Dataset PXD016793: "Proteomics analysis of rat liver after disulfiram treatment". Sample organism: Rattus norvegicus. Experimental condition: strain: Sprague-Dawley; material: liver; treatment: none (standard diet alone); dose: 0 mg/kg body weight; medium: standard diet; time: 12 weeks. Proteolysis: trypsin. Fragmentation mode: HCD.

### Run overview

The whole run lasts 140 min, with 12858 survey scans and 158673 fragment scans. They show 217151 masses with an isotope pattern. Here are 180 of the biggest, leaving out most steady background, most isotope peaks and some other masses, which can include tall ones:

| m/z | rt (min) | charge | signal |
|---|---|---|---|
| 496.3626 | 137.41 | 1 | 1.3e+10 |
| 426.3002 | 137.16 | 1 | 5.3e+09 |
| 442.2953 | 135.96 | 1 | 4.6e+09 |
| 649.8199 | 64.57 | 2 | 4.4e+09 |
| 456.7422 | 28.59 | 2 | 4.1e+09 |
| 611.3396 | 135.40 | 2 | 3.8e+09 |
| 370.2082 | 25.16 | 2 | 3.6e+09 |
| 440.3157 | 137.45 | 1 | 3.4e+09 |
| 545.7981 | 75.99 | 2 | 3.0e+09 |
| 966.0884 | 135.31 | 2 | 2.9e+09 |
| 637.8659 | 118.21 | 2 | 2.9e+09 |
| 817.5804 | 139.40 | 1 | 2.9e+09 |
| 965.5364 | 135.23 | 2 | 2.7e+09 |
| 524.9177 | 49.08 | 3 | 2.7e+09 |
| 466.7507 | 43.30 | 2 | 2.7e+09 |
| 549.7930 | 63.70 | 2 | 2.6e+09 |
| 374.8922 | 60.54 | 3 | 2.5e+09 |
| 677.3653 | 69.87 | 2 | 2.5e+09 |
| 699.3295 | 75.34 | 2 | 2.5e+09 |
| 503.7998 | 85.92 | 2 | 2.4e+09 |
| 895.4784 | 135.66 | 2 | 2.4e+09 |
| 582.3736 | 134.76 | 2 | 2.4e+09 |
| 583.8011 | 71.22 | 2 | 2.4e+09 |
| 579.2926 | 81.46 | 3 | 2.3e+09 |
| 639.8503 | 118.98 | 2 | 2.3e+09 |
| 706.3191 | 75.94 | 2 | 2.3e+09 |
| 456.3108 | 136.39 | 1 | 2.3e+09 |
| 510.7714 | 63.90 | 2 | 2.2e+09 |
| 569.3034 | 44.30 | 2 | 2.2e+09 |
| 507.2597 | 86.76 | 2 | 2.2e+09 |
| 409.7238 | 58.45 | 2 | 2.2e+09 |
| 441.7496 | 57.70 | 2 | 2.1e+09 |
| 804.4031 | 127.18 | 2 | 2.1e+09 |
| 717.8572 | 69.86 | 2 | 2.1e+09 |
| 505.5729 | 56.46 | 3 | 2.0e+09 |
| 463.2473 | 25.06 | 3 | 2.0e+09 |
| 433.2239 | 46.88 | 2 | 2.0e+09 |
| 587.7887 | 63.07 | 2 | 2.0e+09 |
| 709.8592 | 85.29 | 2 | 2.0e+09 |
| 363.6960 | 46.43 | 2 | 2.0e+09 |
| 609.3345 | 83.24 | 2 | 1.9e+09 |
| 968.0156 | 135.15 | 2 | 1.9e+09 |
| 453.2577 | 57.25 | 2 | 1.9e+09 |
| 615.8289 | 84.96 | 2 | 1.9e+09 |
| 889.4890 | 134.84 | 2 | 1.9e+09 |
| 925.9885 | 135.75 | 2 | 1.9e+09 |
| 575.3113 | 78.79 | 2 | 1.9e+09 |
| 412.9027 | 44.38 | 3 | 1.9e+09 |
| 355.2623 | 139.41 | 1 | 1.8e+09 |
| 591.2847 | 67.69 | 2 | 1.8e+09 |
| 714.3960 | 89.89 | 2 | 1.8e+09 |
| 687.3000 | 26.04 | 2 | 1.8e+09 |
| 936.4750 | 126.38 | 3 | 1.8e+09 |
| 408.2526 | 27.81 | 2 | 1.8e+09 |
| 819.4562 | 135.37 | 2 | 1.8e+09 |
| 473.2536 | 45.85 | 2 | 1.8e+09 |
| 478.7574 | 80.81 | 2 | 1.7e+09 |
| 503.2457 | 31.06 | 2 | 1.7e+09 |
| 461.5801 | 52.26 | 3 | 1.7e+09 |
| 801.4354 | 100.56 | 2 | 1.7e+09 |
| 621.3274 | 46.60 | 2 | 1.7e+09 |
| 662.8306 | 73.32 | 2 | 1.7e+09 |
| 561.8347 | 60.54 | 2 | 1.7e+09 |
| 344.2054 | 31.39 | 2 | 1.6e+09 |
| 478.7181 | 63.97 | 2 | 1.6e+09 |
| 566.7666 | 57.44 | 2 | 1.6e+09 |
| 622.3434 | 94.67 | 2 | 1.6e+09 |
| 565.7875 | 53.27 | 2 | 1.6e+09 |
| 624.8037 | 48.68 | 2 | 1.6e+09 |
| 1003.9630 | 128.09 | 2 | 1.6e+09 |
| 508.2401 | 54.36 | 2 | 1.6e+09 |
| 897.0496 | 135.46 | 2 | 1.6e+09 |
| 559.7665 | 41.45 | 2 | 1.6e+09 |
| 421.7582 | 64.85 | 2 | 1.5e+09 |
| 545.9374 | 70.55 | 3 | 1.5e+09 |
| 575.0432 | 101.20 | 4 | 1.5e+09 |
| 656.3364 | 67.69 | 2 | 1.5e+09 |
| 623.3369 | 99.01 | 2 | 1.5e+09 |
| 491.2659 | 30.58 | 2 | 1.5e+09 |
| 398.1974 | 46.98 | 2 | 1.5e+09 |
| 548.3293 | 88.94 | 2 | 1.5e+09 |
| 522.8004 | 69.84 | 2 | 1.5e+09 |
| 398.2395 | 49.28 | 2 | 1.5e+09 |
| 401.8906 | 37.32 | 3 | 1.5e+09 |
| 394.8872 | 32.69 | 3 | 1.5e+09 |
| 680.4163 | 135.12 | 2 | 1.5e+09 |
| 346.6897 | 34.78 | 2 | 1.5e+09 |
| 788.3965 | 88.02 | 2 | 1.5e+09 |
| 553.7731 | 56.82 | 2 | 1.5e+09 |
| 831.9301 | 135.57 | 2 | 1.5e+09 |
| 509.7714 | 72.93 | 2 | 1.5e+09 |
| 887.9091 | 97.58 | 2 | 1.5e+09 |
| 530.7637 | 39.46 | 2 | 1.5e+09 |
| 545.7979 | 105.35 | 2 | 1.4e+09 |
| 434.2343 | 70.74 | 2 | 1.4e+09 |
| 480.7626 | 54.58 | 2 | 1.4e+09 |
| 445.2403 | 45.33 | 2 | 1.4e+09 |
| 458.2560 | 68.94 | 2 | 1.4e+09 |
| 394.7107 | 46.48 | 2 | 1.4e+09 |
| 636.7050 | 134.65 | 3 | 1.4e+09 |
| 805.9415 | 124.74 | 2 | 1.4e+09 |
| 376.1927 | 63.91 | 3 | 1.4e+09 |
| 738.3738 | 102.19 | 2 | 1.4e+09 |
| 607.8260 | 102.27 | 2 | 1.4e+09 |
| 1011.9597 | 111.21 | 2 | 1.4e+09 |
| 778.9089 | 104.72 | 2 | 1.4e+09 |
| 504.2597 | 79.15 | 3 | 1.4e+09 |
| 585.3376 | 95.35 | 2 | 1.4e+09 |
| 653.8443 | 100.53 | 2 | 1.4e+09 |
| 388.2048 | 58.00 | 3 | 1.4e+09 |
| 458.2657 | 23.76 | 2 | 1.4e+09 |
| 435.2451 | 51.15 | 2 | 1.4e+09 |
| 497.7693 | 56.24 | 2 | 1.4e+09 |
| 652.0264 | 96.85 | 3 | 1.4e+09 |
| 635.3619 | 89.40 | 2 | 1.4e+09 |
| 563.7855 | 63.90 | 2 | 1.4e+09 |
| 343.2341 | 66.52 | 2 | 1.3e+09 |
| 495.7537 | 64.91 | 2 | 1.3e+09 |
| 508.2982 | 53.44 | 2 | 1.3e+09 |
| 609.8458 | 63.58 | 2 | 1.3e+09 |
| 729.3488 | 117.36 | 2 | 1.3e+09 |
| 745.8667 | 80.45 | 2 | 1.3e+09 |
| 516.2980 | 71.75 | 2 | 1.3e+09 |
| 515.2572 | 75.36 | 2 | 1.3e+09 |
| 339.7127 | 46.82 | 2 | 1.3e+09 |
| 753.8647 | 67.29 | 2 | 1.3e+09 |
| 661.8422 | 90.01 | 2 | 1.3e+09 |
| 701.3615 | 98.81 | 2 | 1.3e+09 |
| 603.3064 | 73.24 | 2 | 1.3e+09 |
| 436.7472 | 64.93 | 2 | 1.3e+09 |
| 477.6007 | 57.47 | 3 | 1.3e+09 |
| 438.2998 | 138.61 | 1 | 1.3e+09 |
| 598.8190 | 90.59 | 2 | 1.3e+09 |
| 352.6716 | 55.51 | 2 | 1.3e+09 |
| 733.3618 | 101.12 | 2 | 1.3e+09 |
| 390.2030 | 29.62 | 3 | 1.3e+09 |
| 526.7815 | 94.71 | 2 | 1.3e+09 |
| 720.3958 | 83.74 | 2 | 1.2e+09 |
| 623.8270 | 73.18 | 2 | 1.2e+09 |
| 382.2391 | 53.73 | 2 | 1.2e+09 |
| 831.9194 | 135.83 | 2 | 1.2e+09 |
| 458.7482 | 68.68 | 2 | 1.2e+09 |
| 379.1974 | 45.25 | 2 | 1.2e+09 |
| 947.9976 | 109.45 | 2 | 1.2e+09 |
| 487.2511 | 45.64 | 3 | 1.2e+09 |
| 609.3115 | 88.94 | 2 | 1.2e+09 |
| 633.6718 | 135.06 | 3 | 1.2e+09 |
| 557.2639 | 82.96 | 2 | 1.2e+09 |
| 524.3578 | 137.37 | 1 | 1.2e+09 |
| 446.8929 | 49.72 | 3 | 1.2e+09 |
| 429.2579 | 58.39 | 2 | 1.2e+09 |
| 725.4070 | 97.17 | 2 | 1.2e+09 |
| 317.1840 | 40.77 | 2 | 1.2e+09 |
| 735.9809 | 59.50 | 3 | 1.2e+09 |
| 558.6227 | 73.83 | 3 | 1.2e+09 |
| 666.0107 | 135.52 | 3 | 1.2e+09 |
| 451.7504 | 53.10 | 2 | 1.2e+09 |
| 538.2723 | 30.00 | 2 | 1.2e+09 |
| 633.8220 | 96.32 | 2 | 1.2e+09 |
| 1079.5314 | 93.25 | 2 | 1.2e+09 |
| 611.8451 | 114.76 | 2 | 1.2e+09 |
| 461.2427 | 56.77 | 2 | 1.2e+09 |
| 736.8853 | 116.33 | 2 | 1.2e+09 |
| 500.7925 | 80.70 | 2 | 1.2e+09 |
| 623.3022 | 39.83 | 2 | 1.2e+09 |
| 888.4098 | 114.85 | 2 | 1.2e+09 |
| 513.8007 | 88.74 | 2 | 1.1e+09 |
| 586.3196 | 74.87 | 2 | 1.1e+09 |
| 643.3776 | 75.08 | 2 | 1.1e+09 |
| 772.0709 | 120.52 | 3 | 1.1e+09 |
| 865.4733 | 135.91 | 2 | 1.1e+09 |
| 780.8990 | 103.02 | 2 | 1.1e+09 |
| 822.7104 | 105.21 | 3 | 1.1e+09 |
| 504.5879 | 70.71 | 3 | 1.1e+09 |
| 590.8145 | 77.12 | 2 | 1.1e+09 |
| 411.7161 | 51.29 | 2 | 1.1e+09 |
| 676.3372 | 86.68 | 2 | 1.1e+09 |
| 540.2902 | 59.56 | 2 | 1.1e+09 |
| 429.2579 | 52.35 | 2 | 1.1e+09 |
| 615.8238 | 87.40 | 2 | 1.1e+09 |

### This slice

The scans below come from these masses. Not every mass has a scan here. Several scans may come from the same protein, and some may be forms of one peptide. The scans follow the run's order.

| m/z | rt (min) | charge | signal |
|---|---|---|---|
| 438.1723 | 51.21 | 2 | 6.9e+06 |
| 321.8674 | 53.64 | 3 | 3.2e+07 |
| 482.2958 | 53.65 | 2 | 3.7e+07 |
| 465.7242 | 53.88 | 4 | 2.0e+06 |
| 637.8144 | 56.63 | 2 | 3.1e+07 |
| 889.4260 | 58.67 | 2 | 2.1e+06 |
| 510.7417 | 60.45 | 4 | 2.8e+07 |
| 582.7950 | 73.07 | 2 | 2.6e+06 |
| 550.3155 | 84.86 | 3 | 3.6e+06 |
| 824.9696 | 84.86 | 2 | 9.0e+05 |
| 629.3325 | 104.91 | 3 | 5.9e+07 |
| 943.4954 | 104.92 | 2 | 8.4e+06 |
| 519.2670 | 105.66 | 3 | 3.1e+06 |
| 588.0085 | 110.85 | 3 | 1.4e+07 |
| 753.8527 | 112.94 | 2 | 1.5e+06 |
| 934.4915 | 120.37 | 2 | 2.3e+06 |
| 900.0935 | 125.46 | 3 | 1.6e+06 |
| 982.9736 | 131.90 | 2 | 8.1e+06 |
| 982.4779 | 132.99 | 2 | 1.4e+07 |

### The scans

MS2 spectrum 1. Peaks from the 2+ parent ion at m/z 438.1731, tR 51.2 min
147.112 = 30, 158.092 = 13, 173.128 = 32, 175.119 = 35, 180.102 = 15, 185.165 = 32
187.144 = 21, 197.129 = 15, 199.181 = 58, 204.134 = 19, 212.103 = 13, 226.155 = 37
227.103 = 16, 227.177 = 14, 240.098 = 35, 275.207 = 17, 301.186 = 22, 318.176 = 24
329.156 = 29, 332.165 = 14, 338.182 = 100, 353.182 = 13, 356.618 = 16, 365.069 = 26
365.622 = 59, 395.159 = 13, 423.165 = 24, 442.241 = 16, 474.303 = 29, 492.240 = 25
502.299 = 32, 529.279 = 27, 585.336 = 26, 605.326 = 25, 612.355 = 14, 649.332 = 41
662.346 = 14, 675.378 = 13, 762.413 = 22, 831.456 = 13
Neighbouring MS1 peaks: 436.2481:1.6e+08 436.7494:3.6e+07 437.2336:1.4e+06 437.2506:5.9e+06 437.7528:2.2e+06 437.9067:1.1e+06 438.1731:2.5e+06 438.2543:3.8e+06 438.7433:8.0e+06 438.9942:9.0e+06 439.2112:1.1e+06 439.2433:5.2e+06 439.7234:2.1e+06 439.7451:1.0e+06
Peptide: M[Oxidation]AM[Oxidation]DGYR (confidence 90%)
From: General transcription factor IIIC subunit 3 (Gtf3c3, D4A7Q9)
Peak identities:
ion	m/z
y2	338.182
y1	175.119
y1-NH3	158.092
Another precursor seems to contribute: ILM[Oxidation]AINGK [z=2] - y1 147.112, y2 204.134, b2 227.177, y3 318.176, y5 502.299, y6 649.332, y7 762.413

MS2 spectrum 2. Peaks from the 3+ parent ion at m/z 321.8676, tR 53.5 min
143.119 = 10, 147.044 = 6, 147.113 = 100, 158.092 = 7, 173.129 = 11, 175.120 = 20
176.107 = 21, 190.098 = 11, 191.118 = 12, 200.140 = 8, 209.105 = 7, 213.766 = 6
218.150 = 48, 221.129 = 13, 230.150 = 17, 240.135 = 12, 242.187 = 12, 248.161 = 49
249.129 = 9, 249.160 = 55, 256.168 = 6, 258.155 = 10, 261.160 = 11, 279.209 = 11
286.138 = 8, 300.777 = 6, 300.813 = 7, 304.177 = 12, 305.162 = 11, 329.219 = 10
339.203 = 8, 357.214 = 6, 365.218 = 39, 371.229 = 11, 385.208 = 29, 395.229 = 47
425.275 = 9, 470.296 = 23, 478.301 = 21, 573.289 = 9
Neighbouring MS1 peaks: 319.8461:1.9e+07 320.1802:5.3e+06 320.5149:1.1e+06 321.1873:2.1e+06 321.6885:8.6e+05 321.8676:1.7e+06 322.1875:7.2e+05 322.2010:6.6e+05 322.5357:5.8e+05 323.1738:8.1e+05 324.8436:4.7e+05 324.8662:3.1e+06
Peptide: LKEVVFTK (confidence 99%)
From: Alpha-aminoadipic semialdehyde synthase, mitochondrial (Aass, A2VCW9)
Peak identities:
ion	m/z
y1	147.113
y2	248.161
y3	395.229
b4	470.296
y2-H2O	230.150
b2	242.187
b3	371.229
internal-KEV-H2O	339.203
internal-KEV	357.214

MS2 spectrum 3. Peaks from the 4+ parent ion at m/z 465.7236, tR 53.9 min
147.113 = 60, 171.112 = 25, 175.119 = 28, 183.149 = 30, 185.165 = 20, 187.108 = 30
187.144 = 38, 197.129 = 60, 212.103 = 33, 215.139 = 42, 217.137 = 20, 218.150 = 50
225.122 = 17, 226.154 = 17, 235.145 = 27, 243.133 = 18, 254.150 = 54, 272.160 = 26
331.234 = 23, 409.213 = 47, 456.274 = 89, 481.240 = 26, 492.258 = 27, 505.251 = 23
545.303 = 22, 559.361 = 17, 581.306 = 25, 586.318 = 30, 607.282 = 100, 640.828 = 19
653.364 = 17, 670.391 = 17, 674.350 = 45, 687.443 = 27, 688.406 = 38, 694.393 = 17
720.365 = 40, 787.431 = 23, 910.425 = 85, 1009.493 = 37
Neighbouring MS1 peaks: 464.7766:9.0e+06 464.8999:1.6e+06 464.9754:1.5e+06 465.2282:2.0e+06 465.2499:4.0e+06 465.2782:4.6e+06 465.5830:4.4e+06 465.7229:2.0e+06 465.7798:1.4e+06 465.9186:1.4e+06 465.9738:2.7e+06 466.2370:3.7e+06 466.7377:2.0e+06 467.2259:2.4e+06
Peptide: NSLC[Carbamidomethyl]IENSC[Carbamidomethyl]IAAHDKK (confidence 60%)
From: Transforming growth factor-beta-induced protein ig-h3 (Tgfbi, D4A8G5), if the peptide is right
Peak identities:
ion	m/z
y1	147.113
y3-NH3++	187.108
y5-NH3	581.306
Another precursor seems to contribute: LGTLVGEDKYGNK [z=3] - b2 171.112, b3 272.160, y4 481.240, y8 910.425, y9 1009.493

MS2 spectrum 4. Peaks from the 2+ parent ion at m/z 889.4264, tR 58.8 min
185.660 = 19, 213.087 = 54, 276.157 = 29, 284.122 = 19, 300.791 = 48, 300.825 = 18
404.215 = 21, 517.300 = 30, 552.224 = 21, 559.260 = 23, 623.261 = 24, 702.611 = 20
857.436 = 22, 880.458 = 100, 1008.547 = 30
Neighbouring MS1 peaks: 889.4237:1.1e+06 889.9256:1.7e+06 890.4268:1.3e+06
Peptide: [Gln->pyro-Glu]-QDLPDAM[Oxidation]KPHEIQEK (confidence 99%)
From: ADP-ribosylation factor 6 (Arf6, P62332)
Peak identities:
ion	m/z
y7	880.458
internal-PD	213.087
y8	1008.547
y4	517.300
y2	276.157
b6	623.261
y3	404.215
b5	552.224
internal-PDA	284.122

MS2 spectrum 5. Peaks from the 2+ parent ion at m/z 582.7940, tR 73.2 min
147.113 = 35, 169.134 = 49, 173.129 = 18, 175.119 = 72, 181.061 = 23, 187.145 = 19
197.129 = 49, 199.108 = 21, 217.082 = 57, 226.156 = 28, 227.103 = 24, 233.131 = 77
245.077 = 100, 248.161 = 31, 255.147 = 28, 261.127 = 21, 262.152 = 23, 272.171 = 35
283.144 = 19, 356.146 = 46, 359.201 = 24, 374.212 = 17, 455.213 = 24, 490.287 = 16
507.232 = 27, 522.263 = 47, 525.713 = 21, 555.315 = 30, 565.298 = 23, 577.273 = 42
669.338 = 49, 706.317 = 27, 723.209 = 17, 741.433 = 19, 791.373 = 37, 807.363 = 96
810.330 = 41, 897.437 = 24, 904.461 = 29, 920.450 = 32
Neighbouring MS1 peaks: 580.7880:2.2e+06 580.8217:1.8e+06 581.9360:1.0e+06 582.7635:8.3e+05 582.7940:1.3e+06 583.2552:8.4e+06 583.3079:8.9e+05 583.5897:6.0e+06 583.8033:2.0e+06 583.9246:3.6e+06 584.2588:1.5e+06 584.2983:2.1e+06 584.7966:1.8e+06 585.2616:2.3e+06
Peptide: M[Oxidation]LLDGEIETK (confidence 99%)
From: Alpha-aminoadipic semialdehyde synthase, mitochondrial (Aass, A2VCW9)
Peak identities:
ion	m/z
a2	233.131
b2-CH4SO	197.129
y7	791.373
y1	147.113
y2	248.161
y8	904.461
b2	261.127
b3	374.212
y4	490.287
Another precursor seems to contribute: DEITEWESR [z=2] - y1 175.119, b2 245.077, y2 262.152, y4 577.273, y5 706.317, y6 807.363, y7 920.450

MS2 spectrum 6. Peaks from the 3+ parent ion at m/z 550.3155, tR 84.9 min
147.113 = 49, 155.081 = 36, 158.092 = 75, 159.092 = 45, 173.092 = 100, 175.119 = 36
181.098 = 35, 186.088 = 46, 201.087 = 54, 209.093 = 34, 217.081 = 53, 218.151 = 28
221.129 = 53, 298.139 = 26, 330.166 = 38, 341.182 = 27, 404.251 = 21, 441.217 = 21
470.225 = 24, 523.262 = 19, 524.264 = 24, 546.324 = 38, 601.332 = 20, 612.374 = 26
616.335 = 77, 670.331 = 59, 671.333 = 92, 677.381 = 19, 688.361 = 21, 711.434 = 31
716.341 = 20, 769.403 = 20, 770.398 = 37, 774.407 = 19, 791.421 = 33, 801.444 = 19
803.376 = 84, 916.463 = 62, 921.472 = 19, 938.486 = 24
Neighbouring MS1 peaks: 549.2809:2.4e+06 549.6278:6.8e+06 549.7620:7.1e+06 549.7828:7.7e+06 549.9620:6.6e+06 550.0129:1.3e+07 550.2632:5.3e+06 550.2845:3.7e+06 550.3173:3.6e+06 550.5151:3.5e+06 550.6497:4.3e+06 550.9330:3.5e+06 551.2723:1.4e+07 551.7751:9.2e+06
Peptide: IKAEGIVFNTQSTIK (confidence 90%)
From: Alpha-aminoadipic semialdehyde synthase, mitochondrial (Aass, A2VCW9)
Peak identities:
ion	m/z
y1	147.113
y7	791.421
b7	711.434
b6	612.374
y8	938.486
b11++	601.332
y7-NH3	774.407
y8-NH3	921.472
y6	677.381

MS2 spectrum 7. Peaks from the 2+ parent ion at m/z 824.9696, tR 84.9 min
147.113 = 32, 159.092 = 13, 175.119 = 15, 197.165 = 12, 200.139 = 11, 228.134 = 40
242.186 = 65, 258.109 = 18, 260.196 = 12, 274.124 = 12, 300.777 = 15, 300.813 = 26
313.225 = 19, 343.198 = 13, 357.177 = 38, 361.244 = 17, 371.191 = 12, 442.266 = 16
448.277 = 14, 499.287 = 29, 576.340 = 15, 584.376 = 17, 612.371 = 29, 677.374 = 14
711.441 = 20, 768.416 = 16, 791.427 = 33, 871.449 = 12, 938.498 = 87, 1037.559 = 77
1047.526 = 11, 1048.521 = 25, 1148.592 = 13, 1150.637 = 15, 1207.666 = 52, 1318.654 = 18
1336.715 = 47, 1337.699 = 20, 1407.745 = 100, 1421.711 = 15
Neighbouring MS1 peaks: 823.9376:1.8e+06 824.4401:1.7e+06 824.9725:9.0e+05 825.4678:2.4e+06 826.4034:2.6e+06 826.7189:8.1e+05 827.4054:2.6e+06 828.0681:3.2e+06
Same neutral mass as scan 6, in a different charge state and at about the same time. Recurring here: that scan's b6, b7, y1, y6, y7 and y8.
Peptide: IKAEGIVFNTQSTIK (confidence 99%)
From: Alpha-aminoadipic semialdehyde synthase, mitochondrial (Aass, A2VCW9)
Peak identities:
ion	m/z
y13	1407.745
y8	938.498
y9	1037.559
b2	242.186
y11	1207.666
y12	1336.715
y7	791.427
y1	147.113
b5	499.287
b6	612.371
b7	711.441
b3	313.225
internal-AEG	258.109
a6	584.376
y3	361.244
b4	442.266
y14++	768.416
y10	1150.637
y5	576.340
y4	448.277
y6	677.374
y2	260.196
internal-AEGI	371.191
internal-KA	200.139

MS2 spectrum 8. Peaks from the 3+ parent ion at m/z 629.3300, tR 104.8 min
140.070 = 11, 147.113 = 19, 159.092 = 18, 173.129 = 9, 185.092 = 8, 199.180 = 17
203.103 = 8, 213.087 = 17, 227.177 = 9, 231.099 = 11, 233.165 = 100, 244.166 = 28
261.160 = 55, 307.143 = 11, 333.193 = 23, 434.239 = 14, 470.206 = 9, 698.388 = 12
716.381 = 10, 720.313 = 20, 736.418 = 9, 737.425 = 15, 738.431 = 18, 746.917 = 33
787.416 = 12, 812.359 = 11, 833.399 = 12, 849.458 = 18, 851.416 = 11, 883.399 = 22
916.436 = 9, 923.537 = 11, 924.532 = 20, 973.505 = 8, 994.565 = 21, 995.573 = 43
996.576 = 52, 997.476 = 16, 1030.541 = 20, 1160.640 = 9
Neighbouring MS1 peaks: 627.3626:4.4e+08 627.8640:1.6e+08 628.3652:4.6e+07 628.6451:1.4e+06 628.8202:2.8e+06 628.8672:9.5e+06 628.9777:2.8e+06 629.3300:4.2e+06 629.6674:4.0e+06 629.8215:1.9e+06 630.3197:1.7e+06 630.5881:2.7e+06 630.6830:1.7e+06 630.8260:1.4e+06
Peptide: ETYPALRPEANPLTWK (confidence 90%)
From: Alpha-aminoadipic semialdehyde synthase, mitochondrial (Aass, A2VCW9)
Peak identities:
ion	m/z
y13++	746.917
y2	333.193
y1	147.113
immonium W	159.092
b2-H2O	213.087
y3	434.239
y12++	698.388
b2	231.099
a2	203.103

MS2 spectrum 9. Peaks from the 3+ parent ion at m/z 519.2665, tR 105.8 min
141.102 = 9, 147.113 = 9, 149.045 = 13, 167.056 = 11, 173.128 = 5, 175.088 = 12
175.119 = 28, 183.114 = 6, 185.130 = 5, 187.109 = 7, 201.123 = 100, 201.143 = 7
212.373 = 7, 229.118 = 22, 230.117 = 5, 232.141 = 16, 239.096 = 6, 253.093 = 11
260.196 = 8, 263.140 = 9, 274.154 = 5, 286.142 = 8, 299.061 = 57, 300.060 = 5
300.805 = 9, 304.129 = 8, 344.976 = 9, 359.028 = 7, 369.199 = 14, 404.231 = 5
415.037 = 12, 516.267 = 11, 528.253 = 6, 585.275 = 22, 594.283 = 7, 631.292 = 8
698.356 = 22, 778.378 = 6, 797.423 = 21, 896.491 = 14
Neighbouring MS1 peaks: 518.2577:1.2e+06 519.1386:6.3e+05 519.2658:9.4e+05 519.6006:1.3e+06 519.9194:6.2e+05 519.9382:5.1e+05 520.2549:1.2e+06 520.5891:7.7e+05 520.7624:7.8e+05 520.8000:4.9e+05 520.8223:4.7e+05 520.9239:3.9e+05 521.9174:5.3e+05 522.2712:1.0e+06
Peptide: SLLSSPLC[Carbamidomethyl]LESHGR (confidence 80%)
From: RCG25068 (rCG_25068, A6I213), if the peptide is right
Peak identities:
ion	m/z
b2	201.123
y1	175.119
y5	585.275
y6	698.356
y2	232.141
y3	369.199
b2-H2O	183.114
a2	173.128

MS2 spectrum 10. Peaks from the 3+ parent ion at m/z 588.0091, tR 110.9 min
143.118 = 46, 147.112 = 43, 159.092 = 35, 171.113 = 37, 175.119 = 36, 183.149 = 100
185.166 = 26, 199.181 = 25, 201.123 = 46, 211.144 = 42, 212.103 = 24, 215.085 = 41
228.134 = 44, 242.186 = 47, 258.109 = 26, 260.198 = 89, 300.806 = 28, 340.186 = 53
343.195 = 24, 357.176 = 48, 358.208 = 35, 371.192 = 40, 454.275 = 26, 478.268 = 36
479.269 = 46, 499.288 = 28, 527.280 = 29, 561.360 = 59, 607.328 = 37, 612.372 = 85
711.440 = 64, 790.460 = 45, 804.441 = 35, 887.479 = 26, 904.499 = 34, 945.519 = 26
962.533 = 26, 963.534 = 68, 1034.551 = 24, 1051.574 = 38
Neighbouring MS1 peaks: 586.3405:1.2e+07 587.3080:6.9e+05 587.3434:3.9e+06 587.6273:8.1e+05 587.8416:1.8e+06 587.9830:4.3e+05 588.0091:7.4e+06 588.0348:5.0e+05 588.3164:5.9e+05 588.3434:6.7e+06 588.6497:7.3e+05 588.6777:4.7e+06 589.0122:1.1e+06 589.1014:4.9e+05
Compared with scan 6, the neutral mass is about 113.08 Da heavier. Shared peaks include scan 6's b6 and b7. Shifted by that mass: scan 6's y1 to 260.198 (y2 here), y6 to 790.460 (y7 here), y7 to 904.499 (y8 here), y8 to 1051.574 (y9 here).
Peptide: IKAEGIVFNTQSTIKL (confidence 99%)
From: Alpha-aminoadipic semialdehyde synthase, mitochondrial (Aass, A2VCW9)
Peak identities:
ion	m/z
y2	260.198
b6	612.372
b7	711.440
y5	561.360
b2	242.186
y7	790.460
internal-AEGI	371.192
y9	1051.574
b9-NH3++	478.268
y8	904.499
b5	499.288
internal-AEG	258.109
y8-NH3	887.479
y9-NH3	1034.551

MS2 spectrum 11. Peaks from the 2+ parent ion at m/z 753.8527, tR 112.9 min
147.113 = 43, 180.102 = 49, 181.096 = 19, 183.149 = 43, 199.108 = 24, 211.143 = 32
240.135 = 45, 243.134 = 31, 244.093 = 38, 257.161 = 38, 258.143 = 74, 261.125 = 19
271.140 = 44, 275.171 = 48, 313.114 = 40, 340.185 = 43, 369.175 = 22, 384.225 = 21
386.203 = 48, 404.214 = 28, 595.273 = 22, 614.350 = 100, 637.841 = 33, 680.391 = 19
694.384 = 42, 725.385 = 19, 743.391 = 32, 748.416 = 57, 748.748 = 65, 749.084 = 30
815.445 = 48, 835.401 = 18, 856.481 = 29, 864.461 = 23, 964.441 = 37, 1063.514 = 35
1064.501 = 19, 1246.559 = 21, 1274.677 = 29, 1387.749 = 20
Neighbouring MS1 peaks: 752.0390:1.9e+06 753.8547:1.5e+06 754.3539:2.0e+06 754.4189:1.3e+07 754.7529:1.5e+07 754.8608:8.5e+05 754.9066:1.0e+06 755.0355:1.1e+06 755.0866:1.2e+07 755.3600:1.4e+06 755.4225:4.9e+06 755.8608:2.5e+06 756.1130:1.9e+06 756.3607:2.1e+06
Peptide: DQSLVEDVDTMVR (confidence 90%)
From: Putative phospholipase B-like 2 (Plbd2, Q4QQW8)
Peak identities:
ion	m/z
b3-H2O	313.114
b2	244.093
y2-NH3	257.161
y8	964.441
y9	1063.514
y7	835.401
Another precursor seems to contribute: EPEKEIRPALELLEPIEQK [z=3] - y1 147.113, y2 275.171, y3 404.214, y5 614.350, y6 743.391, y7 856.481

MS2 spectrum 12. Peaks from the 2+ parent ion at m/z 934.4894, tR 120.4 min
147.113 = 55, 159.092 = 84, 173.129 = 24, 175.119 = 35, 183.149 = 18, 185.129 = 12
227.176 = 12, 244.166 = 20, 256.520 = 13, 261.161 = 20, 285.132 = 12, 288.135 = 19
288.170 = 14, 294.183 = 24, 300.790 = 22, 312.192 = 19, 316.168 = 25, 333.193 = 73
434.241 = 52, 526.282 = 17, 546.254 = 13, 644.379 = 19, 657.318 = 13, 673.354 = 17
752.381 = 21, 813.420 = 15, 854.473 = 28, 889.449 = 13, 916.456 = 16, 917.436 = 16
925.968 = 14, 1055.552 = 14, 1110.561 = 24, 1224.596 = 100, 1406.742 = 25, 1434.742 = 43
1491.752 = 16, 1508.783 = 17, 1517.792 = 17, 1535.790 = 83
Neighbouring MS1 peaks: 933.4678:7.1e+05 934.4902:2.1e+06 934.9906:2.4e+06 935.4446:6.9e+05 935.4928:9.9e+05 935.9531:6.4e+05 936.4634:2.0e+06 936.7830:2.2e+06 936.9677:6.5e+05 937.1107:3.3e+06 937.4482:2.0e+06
Peptide: [Glu->pyro-Glu]-ETYPALRPEANPLTWK (confidence 25%)
From: Alpha-aminoadipic semialdehyde synthase, mitochondrial (Aass, A2VCW9), if the peptide is right
Peak identities:
ion	m/z
b11	1224.596
immonium W	159.092
b14	1535.790
y2	333.193
y1	147.113
y3	434.241
b13	1434.742
a13	1406.742
y2-NH3	316.168
b10	1110.561
internal-PLT-H2O	294.183
y5	644.379
internal-PLT	312.192
internal-TW	288.135
b14-H2O	1517.792
b7	813.420
p-NH3++	925.968
y9	1055.552
b6	657.318
internal-AL	185.129

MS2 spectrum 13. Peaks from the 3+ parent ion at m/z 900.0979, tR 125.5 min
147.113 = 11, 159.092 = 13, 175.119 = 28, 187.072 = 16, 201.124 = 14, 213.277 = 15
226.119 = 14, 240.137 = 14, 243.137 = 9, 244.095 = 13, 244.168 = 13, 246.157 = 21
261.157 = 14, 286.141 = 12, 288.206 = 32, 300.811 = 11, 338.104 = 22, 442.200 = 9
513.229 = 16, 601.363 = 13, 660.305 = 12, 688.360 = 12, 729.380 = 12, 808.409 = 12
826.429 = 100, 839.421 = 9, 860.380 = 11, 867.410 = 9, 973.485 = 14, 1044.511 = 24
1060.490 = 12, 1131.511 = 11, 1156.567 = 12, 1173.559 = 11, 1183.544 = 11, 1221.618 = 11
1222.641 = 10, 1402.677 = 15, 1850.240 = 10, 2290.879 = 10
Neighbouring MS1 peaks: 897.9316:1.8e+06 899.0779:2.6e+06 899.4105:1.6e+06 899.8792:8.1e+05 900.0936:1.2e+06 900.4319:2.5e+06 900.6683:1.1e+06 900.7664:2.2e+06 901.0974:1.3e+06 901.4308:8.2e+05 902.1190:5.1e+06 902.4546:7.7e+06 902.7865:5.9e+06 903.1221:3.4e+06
Peptide: EGVYTVFAPTNEAFQAM[Oxidation]PPEELNK (confidence 90%)
From: Transforming growth factor-beta-induced protein ig-h3 (Tgfbi, D4A8G5)
Peak identities:
ion	m/z
y7	826.429
y9	1044.511
internal-PTNEA	513.229
b2	187.072
y2	261.157
y8	973.485
y6	729.380
y7-H2O	808.409
b3	286.141
internal-PTNEAF	660.305
y1	147.113
b8	867.410
y4-H2O++	243.137

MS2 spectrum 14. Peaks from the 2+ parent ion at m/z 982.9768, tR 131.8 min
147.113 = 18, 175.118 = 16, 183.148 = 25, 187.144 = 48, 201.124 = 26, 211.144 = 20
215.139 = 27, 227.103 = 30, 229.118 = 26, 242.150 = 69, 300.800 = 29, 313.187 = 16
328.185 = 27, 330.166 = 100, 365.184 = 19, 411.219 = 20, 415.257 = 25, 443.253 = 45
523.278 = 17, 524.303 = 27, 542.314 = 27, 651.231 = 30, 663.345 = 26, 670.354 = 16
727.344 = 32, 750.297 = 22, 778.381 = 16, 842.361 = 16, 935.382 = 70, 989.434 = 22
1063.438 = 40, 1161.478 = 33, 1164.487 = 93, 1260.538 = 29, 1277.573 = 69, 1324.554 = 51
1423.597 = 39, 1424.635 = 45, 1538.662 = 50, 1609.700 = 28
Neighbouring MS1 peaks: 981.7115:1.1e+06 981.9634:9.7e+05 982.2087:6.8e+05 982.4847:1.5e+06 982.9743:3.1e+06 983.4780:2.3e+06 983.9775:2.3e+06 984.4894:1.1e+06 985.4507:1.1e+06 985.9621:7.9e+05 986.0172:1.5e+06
Peptide: TIDLVVYGDFN[Deamidated]GFSAM[Oxidation]AK (confidence 90%)
From: Alpha-aminoadipic semialdehyde synthase, mitochondrial (Aass, A2VCW9)
Peak identities:
ion	m/z
b3	330.166
y12	1324.554
a2	187.144
b4	443.253
y13	1423.597
y11	1161.478
y7	727.344
internal-DLV	328.185
b5	542.314
b2	215.139
b5-H2O	524.303
y2-NH3	201.124
y7-CH4SO	663.345
a4	415.257
y9	989.434
y3	365.184
y1	147.113
y8	842.361

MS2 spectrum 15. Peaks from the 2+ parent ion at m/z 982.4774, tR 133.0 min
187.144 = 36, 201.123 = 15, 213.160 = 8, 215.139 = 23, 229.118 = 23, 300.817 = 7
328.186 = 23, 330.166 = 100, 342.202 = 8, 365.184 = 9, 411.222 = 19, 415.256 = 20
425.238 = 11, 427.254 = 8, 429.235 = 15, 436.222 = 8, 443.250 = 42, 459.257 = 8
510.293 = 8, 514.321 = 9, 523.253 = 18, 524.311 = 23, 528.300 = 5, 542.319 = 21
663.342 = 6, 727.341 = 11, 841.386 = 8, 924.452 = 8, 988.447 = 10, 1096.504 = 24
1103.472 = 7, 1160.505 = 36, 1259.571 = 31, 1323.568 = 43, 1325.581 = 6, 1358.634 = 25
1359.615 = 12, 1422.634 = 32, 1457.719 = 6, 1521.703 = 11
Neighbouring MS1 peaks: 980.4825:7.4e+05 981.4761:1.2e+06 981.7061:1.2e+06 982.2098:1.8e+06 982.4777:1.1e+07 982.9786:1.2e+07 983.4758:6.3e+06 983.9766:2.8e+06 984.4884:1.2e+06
Relative to scan 14, this peptide measures about 1.00 Da lighter. Shared peaks include scan 14's b2, b3, b4, b5, y3 and y7. Moved by the same mass: that scan's y9 to 988.447, y12 to 1323.568.
Peptide: TIDLVVYGDFNGFSAM[Oxidation]AK (confidence 99%)
From: Alpha-aminoadipic semialdehyde synthase, mitochondrial (Aass, A2VCW9)
Peak identities:
ion	m/z
b3	330.166
y12	1323.568
b4	443.250
a2	187.144
y11	1160.505
y13	1422.634
y12-CH4SO	1259.571
y13-CH4SO	1358.634
y11-CH4SO	1096.504
internal-ID	229.118
internal-DLV	328.186
b2	215.139
b5-H2O	524.311
b5	542.319
a4	415.256
y5	523.253
y2-NH3	201.123
b4-H2O	425.238
y14	1521.703
y7	727.341
y9	988.447
a5	514.321
y3	365.184
y5-CH4SO	459.257
internal-DLVV	427.254
y4	436.222
y9-CH4SO	924.452
y8	841.386
internal-IDL	342.202
internal-LV	213.160
y10	1103.472
y7-CH4SO	663.342

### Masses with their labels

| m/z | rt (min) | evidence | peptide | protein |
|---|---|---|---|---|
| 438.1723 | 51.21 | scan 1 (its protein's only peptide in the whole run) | M[Oxidation]AM[Oxidation]DGYR | Gtf3c3 (rests on one peptide) |
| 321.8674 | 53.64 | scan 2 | LKEVVFTK | Aass |
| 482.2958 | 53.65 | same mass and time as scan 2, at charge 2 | LKEVVFTK | Aass |
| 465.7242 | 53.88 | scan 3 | NSLC[Carbamidomethyl]IENSC[Carbamidomethyl]IAAHDKK (uncertain) | Tgfbi, if the peptide is right |
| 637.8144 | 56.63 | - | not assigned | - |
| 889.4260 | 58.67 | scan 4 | [Gln->pyro-Glu]-QDLPDAM[Oxidation]KPHEIQEK | Arf6 |
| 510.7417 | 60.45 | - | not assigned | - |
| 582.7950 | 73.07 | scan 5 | M[Oxidation]LLDGEIETK | Aass |
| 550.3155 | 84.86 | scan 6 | IKAEGIVFNTQSTIK | Aass |
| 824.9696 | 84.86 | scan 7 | IKAEGIVFNTQSTIK | Aass |
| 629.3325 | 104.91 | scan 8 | ETYPALRPEANPLTWK | Aass |
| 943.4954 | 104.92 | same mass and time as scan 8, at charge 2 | ETYPALRPEANPLTWK | Aass |
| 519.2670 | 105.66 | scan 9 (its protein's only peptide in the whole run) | SLLSSPLC[Carbamidomethyl]LESHGR (uncertain) | RCG25068 (A6I213), if the peptide is right (rests on one peptide) |
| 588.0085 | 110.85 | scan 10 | IKAEGIVFNTQSTIKL | Aass |
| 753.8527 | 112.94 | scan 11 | DQSLVEDVDTMVR | Plbd2 |
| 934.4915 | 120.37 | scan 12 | [Glu->pyro-Glu]-ETYPALRPEANPLTWK (only a guess) | Aass, if the peptide is right |
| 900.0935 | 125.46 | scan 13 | EGVYTVFAPTNEAFQAM[Oxidation]PPEELNK | Tgfbi |
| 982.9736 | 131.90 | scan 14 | TIDLVVYGDFN[Deamidated]GFSAM[Oxidation]AK | Aass |
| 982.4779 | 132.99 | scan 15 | TIDLVVYGDFNGFSAM[Oxidation]AK | Aass |

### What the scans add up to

- Scans 2, 5, 6, 7, 8, 10, 14 and 15: 6 peptides of Alpha-aminoadipic semialdehyde synthase, mitochondrial (Aass, A2VCW9). These scans cover residues 746-761, 779-786, 855-872, 884-893 and 911-926 of its 926 residues. Scan 12 may belong here too.